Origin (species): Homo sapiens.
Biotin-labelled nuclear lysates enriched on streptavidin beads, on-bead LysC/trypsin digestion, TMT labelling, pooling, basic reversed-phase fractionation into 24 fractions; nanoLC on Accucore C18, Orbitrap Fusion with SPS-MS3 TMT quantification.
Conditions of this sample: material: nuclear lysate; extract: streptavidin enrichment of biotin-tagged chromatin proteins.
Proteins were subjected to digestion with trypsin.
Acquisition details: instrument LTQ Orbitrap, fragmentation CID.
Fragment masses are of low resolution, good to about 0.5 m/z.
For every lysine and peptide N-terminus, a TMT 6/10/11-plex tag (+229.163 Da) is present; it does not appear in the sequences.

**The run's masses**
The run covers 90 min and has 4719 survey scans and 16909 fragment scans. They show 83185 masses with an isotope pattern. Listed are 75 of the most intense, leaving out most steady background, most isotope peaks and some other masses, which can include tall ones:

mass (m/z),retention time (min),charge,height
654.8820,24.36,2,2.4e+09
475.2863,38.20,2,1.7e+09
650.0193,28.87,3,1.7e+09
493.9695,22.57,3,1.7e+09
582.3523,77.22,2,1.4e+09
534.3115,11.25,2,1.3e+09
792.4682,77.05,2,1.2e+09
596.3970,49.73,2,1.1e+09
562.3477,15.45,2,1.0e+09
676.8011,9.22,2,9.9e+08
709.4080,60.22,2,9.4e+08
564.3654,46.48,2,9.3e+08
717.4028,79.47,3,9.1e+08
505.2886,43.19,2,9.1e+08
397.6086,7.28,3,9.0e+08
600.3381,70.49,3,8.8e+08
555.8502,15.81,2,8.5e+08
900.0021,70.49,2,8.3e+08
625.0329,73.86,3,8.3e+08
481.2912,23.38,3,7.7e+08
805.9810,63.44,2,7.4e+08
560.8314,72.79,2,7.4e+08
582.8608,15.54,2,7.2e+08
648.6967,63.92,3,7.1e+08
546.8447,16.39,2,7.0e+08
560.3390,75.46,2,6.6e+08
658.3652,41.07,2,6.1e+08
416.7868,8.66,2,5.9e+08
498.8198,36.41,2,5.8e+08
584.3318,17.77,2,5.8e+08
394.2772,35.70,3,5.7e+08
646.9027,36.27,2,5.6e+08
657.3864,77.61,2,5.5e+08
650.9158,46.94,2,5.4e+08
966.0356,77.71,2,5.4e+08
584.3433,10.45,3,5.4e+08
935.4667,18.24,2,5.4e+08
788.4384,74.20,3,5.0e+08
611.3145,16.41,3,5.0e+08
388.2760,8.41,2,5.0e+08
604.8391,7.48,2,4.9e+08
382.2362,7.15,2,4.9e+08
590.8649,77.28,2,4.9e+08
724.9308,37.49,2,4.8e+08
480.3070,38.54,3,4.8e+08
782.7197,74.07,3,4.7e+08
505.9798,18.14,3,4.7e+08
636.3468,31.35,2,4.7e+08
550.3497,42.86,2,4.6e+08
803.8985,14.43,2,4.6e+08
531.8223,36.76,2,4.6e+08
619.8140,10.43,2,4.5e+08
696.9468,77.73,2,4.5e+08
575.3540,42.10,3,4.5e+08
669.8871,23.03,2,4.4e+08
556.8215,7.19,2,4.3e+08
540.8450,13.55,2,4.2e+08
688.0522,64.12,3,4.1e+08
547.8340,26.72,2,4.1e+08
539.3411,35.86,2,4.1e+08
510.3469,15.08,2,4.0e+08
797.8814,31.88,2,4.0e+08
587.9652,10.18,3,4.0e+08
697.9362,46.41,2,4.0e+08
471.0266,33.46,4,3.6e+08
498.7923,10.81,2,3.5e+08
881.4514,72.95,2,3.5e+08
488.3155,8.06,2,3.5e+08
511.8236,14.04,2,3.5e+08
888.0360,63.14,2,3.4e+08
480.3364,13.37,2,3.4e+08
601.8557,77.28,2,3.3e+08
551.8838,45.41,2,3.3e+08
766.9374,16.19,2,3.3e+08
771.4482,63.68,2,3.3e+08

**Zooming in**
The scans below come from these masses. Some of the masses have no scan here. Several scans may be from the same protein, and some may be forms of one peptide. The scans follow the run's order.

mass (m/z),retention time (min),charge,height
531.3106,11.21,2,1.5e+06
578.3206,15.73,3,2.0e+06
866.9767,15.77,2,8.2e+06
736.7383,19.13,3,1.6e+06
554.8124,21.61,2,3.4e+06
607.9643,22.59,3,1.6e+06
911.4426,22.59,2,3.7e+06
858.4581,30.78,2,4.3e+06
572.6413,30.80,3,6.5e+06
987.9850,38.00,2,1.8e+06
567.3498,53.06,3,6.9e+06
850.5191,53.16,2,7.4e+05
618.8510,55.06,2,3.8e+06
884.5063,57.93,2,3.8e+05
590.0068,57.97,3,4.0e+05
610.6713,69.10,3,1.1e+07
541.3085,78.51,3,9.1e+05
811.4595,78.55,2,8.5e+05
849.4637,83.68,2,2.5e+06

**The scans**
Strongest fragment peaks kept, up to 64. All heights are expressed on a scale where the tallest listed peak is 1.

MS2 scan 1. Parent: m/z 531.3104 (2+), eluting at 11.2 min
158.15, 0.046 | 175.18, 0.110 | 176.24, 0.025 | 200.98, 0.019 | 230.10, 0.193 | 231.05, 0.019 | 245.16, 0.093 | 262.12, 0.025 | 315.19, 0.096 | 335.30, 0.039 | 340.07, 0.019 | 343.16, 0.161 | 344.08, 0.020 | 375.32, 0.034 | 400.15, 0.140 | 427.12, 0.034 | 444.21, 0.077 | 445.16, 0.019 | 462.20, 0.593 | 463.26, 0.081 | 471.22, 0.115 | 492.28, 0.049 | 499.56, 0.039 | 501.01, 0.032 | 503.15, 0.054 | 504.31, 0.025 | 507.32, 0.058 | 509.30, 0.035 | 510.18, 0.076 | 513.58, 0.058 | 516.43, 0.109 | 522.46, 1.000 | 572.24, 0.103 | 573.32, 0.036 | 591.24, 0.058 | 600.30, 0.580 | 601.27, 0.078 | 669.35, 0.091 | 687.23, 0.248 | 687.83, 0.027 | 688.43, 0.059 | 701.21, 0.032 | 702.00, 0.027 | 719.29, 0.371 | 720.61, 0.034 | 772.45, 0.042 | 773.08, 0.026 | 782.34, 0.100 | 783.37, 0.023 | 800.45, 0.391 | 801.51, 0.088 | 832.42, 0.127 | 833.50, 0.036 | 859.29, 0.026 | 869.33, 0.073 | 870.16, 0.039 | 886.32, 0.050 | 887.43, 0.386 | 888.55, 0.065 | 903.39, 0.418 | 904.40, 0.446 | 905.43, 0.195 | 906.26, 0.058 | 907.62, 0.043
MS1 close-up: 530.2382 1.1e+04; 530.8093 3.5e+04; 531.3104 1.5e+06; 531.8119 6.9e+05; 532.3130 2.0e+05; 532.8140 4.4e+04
Proposed peptides: {"LQESLSR": "uncertain, 50%", "LQESISR": "uncertain, 50%"}
Source protein: Ubiquitin carboxyl-terminal hydrolase 25 (USP25, Q9UHP3) (or a close relative)
Annotation for the first candidate:
175.18: y1
245.16: y2-NH3
262.12: y2
315.19: a1
343.16: b1
444.21: y4-H2O
462.20: y4
463.26: y4 13C
471.22: b2
522.46: parent-H2O++
572.24: a3
591.24: y5
600.30: b3
601.27: b3 13C
669.35: b4-H2O
687.23: b4
701.21: y6-H2O
719.29: y6
772.45: a5
782.34: b5-H2O
800.45: b5
801.51: b5 13C
869.33: b6-H2O
870.16: b6-H2O 13C
887.43: b6
888.55: b6 13C

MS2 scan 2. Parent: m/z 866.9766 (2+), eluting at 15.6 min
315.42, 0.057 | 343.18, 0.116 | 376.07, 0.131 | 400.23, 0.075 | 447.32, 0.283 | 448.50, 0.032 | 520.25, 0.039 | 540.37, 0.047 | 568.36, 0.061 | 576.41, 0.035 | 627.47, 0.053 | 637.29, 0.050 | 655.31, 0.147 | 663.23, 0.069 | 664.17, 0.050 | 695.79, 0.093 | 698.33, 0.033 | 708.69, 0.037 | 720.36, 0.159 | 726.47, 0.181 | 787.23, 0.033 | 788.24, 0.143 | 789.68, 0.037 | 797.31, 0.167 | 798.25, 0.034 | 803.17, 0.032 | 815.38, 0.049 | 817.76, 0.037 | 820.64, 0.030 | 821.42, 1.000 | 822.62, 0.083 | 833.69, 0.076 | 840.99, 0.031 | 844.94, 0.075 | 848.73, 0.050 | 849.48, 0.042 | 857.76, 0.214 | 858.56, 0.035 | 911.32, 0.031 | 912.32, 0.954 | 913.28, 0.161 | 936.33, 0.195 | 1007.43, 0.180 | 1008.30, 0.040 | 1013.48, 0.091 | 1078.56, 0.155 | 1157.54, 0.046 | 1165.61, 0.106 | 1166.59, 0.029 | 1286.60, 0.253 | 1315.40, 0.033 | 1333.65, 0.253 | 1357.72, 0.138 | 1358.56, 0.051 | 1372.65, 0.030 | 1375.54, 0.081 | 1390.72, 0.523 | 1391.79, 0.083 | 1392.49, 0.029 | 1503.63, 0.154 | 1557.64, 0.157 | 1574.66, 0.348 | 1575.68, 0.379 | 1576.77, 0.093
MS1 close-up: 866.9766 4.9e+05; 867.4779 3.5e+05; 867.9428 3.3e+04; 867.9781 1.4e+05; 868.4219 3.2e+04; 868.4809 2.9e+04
Proposed peptides: {"LGPASAADTGSEAK": "secure, 99%"}
Source protein: Telomeric repeat-binding factor 2-interacting protein 1 (TERF2IP, Q9NYB0)
Annotation:
343.18: b1
376.07: y1
400.23: b2
447.32: y2
448.50: y2 13C
540.37: a4
568.36: b4
576.41: y3
627.47: a5
637.29: b5-H2O
655.31: b5
663.23: y4
695.79: y13++
698.33: a6
720.36: y5
726.47: b6
797.31: b7
798.25: b7 13C
821.42: y6
857.76: parent-H2O++
912.32: b8
913.28: b8 13C
936.33: y7
1007.43: y8
1008.30: y8 13C
1013.48: b9
1078.56: y9
1157.54: b11
1165.61: y10
1166.59: y10 13C
1286.60: b12
1333.65: y12
1357.72: b13
1358.56: b13 13C
1372.65: y13-H2O
1390.72: y13
1391.79: y13 13C

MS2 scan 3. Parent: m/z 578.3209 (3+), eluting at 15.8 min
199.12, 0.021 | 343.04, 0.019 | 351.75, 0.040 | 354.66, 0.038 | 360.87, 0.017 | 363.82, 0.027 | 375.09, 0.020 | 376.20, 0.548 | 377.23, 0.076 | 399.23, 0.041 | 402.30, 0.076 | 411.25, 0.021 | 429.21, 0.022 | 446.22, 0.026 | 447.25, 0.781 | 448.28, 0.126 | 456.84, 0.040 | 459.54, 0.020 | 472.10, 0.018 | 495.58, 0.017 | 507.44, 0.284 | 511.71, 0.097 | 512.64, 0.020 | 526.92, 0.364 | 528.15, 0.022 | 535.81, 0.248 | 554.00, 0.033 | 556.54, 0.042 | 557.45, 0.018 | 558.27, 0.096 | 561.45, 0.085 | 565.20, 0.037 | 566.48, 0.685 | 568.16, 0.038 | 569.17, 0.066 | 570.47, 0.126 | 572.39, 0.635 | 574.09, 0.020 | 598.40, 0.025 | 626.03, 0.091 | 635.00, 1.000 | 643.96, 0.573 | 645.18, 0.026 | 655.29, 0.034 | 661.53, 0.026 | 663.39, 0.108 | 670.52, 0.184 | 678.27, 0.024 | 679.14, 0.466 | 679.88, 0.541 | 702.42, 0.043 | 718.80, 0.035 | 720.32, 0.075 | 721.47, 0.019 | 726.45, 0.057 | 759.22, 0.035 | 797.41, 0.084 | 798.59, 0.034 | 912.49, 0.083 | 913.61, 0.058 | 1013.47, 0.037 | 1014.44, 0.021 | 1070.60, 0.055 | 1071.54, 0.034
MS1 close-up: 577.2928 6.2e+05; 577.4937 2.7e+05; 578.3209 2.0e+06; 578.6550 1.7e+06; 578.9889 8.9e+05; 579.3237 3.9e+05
The same neutral mass as scan 2, in a different charge state and at about the same time. Recurring here: that scan's b6, b7, b8, b9, y1, y2, y4 and y5.
Proposed peptides: {"LGPASAADTGSEAK": "secure, 99%"}
Source protein: Telomeric repeat-binding factor 2-interacting protein 1 (TERF2IP, Q9NYB0)
Annotation:
376.20: y1
377.23: y1 13C
399.23: b7++
411.25: y6++
429.21: y2-H2O
447.25: y2
448.28: y2 13C
456.84: b8++
507.44: b9++
526.92: b10-H2O++
535.81: b10++
558.27: y3-H2O
570.47: b11-H2O++
572.39: parent-H2O+++
635.00: b12-H2O++
643.96: b12++
655.29: b5
663.39: y4
670.52: b13-H2O++
679.14: b13++
702.42: y5-H2O
720.32: y5
721.47: y5 13C
726.45: b6
797.41: b7
798.59: b7 13C
912.49: b8
913.61: b8 13C
1013.47: b9
1014.44: b9 13C
1070.60: b10
1071.54: b10 13C

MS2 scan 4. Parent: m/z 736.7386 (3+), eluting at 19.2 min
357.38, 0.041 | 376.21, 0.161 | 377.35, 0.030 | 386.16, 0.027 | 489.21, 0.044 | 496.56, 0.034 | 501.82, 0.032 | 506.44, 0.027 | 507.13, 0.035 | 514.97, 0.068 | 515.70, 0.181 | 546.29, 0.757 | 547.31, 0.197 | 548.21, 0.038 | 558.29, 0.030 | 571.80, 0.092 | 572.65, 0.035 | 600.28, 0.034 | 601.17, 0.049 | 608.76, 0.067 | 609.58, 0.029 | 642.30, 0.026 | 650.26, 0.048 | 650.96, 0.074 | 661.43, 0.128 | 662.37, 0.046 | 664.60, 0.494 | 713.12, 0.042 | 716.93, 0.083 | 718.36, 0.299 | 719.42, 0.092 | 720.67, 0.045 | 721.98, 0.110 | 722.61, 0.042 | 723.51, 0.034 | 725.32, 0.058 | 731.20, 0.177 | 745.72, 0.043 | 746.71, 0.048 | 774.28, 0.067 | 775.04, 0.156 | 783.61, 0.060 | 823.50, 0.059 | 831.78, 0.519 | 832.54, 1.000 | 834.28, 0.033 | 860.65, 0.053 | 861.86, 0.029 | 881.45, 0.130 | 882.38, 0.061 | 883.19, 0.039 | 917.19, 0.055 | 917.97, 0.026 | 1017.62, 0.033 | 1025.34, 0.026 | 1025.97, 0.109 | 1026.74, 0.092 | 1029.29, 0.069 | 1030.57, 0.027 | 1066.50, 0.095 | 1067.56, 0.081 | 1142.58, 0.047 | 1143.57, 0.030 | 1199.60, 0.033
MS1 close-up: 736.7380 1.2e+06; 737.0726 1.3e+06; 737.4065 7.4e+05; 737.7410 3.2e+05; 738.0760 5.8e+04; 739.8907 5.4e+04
Proposed peptides: {"RTPESTQIGQYGN[Deamidated]GLK": "secure, 99%"}
Source protein: ATPase MORC2 (MORC2, Q9Y6X9)
Annotation:
376.21: y1
377.35: y1 13C
386.16: b1
489.21: y2
515.70: b7++
546.29: y3
547.31: y3 13C
571.80: b8++
600.28: b9++
661.43: y4
662.37: y4 13C
664.60: b10++
718.36: y5
719.42: y5 13C
831.78: b13++
881.45: y6
882.38: y6 13C
1066.50: y8
1067.56: y8 13C
1142.58: b8
1143.57: b8 13C
1199.60: b9

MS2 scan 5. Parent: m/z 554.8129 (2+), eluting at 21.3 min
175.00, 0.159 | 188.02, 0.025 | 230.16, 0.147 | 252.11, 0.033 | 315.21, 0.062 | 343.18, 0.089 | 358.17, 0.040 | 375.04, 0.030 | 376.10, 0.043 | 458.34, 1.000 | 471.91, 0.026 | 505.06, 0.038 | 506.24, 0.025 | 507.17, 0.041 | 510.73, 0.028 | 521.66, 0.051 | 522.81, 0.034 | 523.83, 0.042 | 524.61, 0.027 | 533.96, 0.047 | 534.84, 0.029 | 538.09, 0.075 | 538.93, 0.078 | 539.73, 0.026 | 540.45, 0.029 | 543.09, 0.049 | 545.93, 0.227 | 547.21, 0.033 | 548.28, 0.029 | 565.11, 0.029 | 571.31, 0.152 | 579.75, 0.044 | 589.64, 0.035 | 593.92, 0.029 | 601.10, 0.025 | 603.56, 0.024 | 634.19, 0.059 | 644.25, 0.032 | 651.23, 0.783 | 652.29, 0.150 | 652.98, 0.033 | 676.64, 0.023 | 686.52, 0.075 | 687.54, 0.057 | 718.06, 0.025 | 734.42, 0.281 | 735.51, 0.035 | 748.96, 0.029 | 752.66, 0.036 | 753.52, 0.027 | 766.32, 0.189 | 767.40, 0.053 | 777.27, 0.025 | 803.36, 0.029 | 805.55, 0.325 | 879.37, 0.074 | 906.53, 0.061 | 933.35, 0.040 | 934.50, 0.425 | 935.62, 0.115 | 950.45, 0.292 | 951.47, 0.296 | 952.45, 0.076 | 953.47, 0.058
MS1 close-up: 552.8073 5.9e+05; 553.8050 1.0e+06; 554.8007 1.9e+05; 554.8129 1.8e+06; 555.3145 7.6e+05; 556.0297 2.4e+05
Proposed peptides: {"IDIYAER": "secure, 99%"}
Source protein: ATPase MORC2 (MORC2, Q9Y6X9)
Annotation:
175.00: y1
315.21: a1
343.18: b1
358.17: y3-NH3
458.34: b2
538.09: y4
545.93: parent-H2O++
571.31: b3
651.23: y5
652.29: y5 13C
734.42: b4
735.51: b4 13C
766.32: y6
767.40: y6 13C
805.55: b5
934.50: b6
935.62: b6 13C

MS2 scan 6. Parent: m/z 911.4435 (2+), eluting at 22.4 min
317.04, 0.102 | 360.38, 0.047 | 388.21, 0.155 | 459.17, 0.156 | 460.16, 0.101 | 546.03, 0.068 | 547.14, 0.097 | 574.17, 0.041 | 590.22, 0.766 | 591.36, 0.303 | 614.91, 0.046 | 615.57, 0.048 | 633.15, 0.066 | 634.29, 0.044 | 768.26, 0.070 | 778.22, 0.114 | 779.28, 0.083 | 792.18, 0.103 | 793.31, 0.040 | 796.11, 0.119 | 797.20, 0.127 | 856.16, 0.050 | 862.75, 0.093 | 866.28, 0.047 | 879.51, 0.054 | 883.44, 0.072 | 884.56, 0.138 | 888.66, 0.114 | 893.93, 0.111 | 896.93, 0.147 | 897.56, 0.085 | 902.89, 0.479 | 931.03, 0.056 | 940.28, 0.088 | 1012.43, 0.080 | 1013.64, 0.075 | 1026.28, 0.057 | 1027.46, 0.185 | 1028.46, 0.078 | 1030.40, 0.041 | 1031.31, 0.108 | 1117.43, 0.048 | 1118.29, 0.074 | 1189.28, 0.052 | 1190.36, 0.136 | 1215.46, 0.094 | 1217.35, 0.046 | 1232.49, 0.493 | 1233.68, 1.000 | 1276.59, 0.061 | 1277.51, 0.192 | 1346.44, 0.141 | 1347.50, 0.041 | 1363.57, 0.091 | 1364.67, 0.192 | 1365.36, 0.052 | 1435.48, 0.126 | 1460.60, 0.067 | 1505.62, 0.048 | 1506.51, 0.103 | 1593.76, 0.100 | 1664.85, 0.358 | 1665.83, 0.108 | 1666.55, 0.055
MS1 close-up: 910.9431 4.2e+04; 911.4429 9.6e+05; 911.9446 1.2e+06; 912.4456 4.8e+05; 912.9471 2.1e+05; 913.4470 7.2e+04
Proposed peptides: {"SAASSYSFSDLNSTR": "secure, 99%"}
Source protein: Emerin (EMD, P50402)
Annotation:
317.04: b1
388.21: b2
459.17: b3
590.22: y5
591.36: y5 13C
633.15: b5
768.26: a6
778.22: b6-H2O
792.18: y7
793.31: y7 13C
866.28: b7-NH3
883.44: b7
902.89: parent-H2O++
1012.43: b8-H2O
1026.28: y9
1030.40: b8
1117.43: b9
1232.49: b10
1276.59: y11
1346.44: y12-NH3
1347.50: y12-NH3 13C
1363.57: y12
1505.62: y14

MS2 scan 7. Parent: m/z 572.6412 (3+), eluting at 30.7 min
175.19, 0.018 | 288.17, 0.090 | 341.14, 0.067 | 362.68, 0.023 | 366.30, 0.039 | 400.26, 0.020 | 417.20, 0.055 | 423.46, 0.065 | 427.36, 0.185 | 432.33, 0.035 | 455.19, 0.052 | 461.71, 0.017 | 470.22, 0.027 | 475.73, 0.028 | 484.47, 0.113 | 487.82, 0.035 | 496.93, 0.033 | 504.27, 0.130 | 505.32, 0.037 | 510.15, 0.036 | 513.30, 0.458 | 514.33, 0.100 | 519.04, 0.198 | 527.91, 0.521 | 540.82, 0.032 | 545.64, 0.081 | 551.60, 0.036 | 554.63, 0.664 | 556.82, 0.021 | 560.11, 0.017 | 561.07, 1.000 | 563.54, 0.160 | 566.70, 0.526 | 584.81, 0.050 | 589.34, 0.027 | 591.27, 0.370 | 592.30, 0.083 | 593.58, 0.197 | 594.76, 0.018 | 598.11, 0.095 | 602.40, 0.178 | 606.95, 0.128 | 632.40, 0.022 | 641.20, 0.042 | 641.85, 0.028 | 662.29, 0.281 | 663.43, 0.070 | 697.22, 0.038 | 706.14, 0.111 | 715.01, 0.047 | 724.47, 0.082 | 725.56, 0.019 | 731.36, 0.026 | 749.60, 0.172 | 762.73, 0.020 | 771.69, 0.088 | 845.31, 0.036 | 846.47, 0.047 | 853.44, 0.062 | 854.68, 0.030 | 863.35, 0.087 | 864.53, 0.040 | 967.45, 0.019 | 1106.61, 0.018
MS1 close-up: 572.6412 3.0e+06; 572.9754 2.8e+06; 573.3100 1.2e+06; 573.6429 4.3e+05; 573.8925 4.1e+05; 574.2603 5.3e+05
Proposed peptides: {"GLLPNENSASSELR": "secure, 99%"}
Source protein: PHD finger protein 19 (PHF19, Q5T6S3)
Annotation:
288.17: y2
366.30: y7-H2O++
400.26: b2
417.20: y3
427.36: b6++
432.33: y8++
484.47: b7++
487.82: y9-H2O++
496.93: y9++
504.27: y4
505.32: y4 13C
513.30: b3
514.33: b3 13C
519.04: b8-H2O++
527.91: b8++
554.63: b9-H2O++
563.54: b9++
566.70: parent-H2O+++
591.27: y5
592.30: y5 13C
602.40: y11++
606.95: b10++
662.29: y6
663.43: y6 13C
715.01: b12++
724.47: b5
725.56: b5 13C
731.36: y7-H2O
771.69: b13++
853.44: b6
863.35: y8
864.53: y8 13C
967.45: b7

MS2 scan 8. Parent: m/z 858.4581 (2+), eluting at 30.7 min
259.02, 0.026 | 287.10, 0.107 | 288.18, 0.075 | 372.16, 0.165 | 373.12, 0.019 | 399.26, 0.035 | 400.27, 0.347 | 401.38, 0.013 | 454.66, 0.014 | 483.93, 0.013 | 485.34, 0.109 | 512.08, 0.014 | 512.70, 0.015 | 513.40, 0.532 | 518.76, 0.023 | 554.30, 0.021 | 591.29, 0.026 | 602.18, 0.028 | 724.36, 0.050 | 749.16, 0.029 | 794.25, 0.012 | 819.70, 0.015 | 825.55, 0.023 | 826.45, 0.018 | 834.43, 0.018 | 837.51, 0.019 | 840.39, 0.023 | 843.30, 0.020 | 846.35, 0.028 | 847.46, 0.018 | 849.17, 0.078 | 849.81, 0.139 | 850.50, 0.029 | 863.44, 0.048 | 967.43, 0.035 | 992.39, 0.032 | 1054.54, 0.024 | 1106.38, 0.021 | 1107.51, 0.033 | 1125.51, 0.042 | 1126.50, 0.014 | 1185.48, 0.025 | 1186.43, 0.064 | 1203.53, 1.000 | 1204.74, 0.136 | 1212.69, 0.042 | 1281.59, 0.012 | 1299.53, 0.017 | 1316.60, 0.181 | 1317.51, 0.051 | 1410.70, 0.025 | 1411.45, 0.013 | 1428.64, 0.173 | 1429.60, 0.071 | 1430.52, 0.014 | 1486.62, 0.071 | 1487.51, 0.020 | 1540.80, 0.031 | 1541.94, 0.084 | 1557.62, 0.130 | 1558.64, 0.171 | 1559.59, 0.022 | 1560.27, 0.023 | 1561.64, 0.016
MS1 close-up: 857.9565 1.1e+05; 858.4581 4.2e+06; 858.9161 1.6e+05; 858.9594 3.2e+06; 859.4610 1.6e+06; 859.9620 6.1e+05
The same neutral mass as scan 7, in a different charge state and at about the same time. The peaks in common include scan 7's b2, b3, b5, b7, y5, y8 and y11++.
Proposed peptides: {"GLLPNENSASSELR": "secure, 99%"}
Source protein: PHD finger protein 19 (PHF19, Q5T6S3)
Annotation:
259.02: a1
287.10: b1
372.16: a2
399.26: y3-H2O
400.27: b2
401.38: b2 13C
485.34: a3
513.40: b3
591.29: y5
602.18: y11++
724.36: b5
749.16: y7
825.55: a6
846.35: y8-NH3
847.46: y8-NH3 13C
863.44: y8
967.43: b7
992.39: y9
1054.54: b8
1106.38: y10
1107.51: b9-H2O
1125.51: b9
1126.50: b9 13C
1185.48: y11-H2O
1186.43: y11-NH3
1203.53: y11
1212.69: b10
1281.59: b11-H2O
1316.60: y12
1317.51: y12 13C
1410.70: b12-H2O
1428.64: b12
1541.94: b13

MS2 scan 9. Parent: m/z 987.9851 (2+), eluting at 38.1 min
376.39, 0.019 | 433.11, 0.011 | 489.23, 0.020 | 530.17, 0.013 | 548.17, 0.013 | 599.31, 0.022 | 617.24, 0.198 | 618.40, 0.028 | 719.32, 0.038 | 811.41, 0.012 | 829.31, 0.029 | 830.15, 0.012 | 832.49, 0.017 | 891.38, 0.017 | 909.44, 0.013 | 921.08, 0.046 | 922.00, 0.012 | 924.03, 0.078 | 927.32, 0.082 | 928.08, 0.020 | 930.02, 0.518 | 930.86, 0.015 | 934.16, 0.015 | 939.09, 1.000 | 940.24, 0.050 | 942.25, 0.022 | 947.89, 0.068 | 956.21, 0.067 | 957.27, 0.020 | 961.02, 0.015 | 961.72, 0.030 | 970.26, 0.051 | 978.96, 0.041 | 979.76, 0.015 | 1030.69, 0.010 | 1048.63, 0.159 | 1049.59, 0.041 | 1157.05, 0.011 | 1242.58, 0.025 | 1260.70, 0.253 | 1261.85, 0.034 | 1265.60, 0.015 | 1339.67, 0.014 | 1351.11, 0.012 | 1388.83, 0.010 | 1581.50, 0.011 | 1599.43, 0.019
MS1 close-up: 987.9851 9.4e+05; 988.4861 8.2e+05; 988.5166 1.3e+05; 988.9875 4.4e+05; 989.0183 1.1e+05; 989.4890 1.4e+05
Proposed peptides: no confident match

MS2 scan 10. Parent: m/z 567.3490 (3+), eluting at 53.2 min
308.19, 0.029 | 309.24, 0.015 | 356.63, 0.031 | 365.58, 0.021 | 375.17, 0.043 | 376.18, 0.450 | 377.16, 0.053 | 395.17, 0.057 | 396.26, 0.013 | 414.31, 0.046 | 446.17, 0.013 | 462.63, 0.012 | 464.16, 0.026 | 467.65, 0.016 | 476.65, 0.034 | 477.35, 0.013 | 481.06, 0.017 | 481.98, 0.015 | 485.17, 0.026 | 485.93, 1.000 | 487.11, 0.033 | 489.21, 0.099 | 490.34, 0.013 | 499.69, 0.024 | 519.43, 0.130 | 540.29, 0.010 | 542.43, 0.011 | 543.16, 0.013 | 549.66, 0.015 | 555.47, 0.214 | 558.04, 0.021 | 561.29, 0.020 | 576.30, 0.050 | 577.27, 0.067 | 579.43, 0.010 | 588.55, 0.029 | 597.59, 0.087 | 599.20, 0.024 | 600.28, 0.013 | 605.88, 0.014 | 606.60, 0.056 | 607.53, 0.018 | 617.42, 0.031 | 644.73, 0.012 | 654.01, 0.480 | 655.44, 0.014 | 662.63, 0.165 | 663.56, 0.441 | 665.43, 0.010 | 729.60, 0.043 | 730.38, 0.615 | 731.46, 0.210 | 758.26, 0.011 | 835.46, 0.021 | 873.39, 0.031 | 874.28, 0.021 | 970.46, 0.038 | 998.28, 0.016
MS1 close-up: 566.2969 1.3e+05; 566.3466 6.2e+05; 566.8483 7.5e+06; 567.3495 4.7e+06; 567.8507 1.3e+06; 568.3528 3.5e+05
Proposed peptides: {"NTATIPPISSLK": "secure, 99%"}
Source protein: Protein MMS22-like (MMS22L, Q6ZRQ5)
Annotation:
376.18: y1
377.16: y1 13C
414.31: b6++
485.93: y7++
489.21: y2
490.34: y2 13C
519.43: b8++
576.30: y3
597.59: b10-H2O++
599.20: b4-H2O
617.42: b4
654.01: b11-H2O++
662.63: b11++
663.56: y4
730.38: b5
731.46: b5 13C
873.39: y6
874.28: y6 13C
970.46: y7

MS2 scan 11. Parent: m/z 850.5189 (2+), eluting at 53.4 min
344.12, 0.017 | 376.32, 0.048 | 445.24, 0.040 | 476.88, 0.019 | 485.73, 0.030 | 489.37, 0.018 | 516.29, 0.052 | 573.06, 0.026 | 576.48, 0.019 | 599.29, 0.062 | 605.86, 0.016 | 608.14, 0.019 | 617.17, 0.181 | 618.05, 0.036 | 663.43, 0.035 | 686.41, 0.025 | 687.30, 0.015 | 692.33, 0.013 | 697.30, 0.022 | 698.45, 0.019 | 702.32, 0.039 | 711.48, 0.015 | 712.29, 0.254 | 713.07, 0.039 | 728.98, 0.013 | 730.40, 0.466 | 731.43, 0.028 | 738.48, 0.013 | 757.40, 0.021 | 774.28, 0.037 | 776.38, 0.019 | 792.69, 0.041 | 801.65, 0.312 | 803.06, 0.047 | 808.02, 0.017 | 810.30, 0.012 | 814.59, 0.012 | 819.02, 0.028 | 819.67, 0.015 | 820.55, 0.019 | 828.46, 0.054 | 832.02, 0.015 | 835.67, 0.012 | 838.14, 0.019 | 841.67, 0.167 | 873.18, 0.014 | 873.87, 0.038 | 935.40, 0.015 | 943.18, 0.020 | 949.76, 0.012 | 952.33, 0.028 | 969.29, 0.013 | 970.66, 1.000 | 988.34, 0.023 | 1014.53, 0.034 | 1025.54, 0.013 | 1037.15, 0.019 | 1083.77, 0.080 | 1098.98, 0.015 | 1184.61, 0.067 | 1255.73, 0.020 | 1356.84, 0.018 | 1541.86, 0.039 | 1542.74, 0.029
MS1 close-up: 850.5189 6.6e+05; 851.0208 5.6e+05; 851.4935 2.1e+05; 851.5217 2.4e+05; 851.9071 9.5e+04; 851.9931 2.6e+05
The same neutral mass as scan 10, in a different charge state and at about the same time. Recurring here: scan 10's b4, b5, y1, y2, y4, y7 and y7++.
Proposed peptides: {"NTATIPPISSLK": "secure, 99%"}
Source protein: Protein MMS22-like (MMS22L, Q6ZRQ5)
Annotation:
376.32: y1
445.24: b2
485.73: y7++
489.37: y2
516.29: b3
599.29: b4-H2O
617.17: b4
618.05: b4 13C
663.43: y4
702.32: a5
712.29: b5-H2O
730.40: b5
731.43: b5 13C
841.67: parent-H2O++
970.66: y7
1083.77: y8
1184.61: y9
1255.73: y10

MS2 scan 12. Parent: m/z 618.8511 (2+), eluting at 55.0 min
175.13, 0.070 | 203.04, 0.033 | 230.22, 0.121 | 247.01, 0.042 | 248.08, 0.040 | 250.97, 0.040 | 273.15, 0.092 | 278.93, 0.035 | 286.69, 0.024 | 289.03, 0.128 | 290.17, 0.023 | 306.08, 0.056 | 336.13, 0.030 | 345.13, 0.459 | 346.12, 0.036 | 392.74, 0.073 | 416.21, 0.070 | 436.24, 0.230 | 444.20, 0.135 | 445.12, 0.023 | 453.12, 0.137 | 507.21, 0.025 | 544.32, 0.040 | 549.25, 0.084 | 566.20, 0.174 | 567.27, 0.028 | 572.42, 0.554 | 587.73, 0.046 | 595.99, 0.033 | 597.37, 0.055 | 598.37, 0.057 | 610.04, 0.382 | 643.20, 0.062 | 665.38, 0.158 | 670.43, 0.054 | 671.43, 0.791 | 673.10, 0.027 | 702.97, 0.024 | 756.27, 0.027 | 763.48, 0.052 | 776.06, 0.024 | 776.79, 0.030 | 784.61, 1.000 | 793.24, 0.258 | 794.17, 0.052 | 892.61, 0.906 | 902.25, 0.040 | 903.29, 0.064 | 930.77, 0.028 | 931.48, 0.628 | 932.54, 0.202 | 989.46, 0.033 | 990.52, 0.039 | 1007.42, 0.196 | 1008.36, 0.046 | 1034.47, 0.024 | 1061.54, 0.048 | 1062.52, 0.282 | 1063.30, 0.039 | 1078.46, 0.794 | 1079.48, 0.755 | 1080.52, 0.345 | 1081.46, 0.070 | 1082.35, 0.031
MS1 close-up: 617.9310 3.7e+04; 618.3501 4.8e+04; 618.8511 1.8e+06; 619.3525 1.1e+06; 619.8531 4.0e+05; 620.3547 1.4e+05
Proposed peptides: {"DVQVLFMR": "secure, 99%"}
Source protein: 5-oxoprolinase (OPLAH, O14841)
Annotation:
175.13: y1
289.03: y2-NH3
306.08: y2
345.13: b1
416.21: a2
436.24: y3-NH3
444.20: b2
445.12: b2 13C
453.12: y3
544.32: a3
549.25: y4-NH3
566.20: y4
567.27: y4 13C
572.42: b3
610.04: parent-H2O++
665.38: y5
671.43: b4
784.61: b5
793.24: y6
794.17: y6 13C
892.61: y7
931.48: b6
932.54: b6 13C
1062.52: b7

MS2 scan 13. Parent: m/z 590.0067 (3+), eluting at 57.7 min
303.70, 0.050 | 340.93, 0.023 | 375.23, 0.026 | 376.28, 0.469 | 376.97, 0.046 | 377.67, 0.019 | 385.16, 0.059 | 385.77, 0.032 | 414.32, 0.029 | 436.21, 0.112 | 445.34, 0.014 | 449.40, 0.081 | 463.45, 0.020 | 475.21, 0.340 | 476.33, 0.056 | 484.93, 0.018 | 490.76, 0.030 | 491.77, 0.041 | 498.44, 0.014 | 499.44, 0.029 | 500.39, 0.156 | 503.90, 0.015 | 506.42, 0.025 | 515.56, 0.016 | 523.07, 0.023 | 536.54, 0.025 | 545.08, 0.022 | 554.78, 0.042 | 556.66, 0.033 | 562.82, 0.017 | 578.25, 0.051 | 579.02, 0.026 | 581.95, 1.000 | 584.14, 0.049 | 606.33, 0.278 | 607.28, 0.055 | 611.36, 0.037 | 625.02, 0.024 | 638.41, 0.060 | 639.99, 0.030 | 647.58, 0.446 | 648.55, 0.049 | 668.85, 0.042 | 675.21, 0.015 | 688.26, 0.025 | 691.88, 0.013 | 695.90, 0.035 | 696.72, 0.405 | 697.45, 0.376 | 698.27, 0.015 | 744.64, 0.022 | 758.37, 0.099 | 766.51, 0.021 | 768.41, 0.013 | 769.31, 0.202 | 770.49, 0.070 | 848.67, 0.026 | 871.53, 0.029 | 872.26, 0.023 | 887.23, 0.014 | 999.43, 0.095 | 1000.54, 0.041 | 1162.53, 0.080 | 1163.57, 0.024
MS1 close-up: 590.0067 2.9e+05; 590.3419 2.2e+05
Proposed peptides: {"LATENLQYMVK": "secure, 99%"}
Source protein: Protein MMS22-like (MMS22L, Q6ZRQ5)
Annotation:
303.70: y3++
376.28: y1
385.16: y4++
414.32: b2
436.21: b6++
449.40: y5++
475.21: y2
476.33: y2 13C
500.39: b7++
581.95: b8++
606.33: y3
607.28: y3 13C
647.58: b9++
696.72: b10++
758.37: b5
769.31: y4
770.49: y4 13C
871.53: b6
999.43: b7
1000.54: b7 13C
1162.53: b8
1163.57: b8 13C

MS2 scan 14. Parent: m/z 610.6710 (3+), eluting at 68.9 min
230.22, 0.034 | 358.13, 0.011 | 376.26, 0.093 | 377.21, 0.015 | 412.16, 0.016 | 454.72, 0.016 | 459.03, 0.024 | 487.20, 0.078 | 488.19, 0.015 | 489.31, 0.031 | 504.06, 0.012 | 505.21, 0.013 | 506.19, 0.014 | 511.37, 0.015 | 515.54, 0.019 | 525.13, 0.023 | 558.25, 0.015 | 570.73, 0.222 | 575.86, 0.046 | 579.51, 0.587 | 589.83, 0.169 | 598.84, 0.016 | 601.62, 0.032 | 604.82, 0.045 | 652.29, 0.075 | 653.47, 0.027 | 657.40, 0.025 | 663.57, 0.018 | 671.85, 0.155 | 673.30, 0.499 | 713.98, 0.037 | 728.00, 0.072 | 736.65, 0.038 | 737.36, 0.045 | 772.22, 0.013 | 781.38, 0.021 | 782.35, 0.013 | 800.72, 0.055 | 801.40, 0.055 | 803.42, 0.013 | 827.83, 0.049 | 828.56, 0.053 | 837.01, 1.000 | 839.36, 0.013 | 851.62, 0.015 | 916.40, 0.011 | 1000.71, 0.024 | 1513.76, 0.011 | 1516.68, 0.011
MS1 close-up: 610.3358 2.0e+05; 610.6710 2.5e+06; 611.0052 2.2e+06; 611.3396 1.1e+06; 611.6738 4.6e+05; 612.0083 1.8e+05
Proposed peptides: {"GAEADQIIEYLK, carrying a sodium ion in place of a proton (+21.982 Da) at an undetermined site": "probable, 90%"}
Source protein: Aminoacyl tRNA synthase complex-interacting multifunctional protein 1 (AIMP1, Q12904)
Annotation:
376.26: y1
377.21: y1 13C
459.03: y5++
487.20: b3
488.19: b3 13C
489.31: y2
558.25: b4
570.73: y7-NH3++ or y7-H2O++
579.51: y7++
589.83: b9++
604.82: parent-H2O+++
652.29: y3
653.47: y3 13C
673.30: b5
737.36: y10++
801.40: b6
803.42: y4

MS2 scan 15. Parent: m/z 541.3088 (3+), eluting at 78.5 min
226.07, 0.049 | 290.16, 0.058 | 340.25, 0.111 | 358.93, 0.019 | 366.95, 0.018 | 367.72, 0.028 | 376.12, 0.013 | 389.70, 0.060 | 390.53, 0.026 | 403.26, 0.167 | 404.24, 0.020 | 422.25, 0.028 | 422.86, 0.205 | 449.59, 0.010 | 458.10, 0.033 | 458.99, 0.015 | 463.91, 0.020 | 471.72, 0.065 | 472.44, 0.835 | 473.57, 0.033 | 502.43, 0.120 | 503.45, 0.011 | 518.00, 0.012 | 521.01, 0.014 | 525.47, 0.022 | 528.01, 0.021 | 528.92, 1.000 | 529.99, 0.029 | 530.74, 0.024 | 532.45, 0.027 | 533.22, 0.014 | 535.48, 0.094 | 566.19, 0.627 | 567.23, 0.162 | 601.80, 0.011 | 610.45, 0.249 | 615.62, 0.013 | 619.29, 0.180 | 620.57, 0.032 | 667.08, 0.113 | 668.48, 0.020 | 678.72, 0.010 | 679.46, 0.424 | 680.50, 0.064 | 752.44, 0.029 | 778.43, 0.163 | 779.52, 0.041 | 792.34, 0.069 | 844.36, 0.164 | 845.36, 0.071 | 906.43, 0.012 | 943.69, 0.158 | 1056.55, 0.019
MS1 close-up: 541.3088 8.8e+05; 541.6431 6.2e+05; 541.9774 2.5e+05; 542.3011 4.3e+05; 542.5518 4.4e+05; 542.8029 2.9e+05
Proposed peptides: {"LEFPQVLYLDR": "secure, 99%"}
Source protein: Ubiquitin carboxyl-terminal hydrolase 25 (USP25, Q9UHP3)
Annotation:
290.16: y2
340.25: y5++
389.70: y6++
403.26: y3
404.24: y3 13C
422.86: b5++
472.44: b6++ or b2
502.43: y8++
528.92: b7++
535.48: parent-H2O+++
566.19: y4
567.23: y4 13C
610.45: b8++
619.29: b3
667.08: b9++
679.46: y5
680.50: y5 13C
778.43: y6
779.52: y6 13C
844.36: b5
845.36: b5 13C
943.69: b6

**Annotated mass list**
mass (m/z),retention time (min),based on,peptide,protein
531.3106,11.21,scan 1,LQESLSR (I or L uncertain),USP25 (or a close relative)
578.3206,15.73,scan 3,LGPASAADTGSEAK,TERF2IP
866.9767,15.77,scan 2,LGPASAADTGSEAK,TERF2IP
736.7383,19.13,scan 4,RTPESTQIGQYGN[Deamidated]GLK,MORC2
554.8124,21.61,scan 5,IDIYAER,MORC2
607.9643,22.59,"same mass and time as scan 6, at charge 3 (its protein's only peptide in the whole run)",SAASSYSFSDLNSTR,EMD (rests on one peptide)
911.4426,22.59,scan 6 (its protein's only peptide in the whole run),SAASSYSFSDLNSTR,EMD (rests on one peptide)
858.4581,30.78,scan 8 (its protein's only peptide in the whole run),GLLPNENSASSELR,PHF19 (rests on one peptide)
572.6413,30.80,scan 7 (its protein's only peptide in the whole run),GLLPNENSASSELR,PHF19 (rests on one peptide)
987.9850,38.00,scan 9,no label,-
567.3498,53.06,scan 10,NTATIPPISSLK,MMS22L
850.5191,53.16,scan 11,NTATIPPISSLK,MMS22L
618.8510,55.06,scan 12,DVQVLFMR,OPLAH
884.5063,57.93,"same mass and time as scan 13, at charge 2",LATENLQYMVK,MMS22L
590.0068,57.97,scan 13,LATENLQYMVK,MMS22L
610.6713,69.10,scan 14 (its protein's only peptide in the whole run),GAEADQIIEYLK with a sodium ion in place of a proton (+21.982 Da); the site is not settled,AIMP1 (rests on one peptide)
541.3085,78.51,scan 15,LEFPQVLYLDR,USP25
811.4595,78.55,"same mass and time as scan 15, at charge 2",LEFPQVLYLDR,USP25
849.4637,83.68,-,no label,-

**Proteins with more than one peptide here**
- Scans 1 and 15: 2 peptides of Ubiquitin carboxyl-terminal hydrolase 25 (USP25, Q9UHP3). These scans cover residues 393-403 and 566-572 of its 1055 residues. 1 of the peptides could also come from a close relative.
- Scans 4 and 5: 2 peptides of ATPase MORC2 (MORC2, Q9Y6X9). These scans cover residues 48-54 and 90-105 of its 1032 residues.
- Scans 10, 11 and 13: 2 peptides of Protein MMS22-like (MMS22L, Q6ZRQ5). These scans cover residues 1055-1066 and 1132-1142 of its 1243 residues.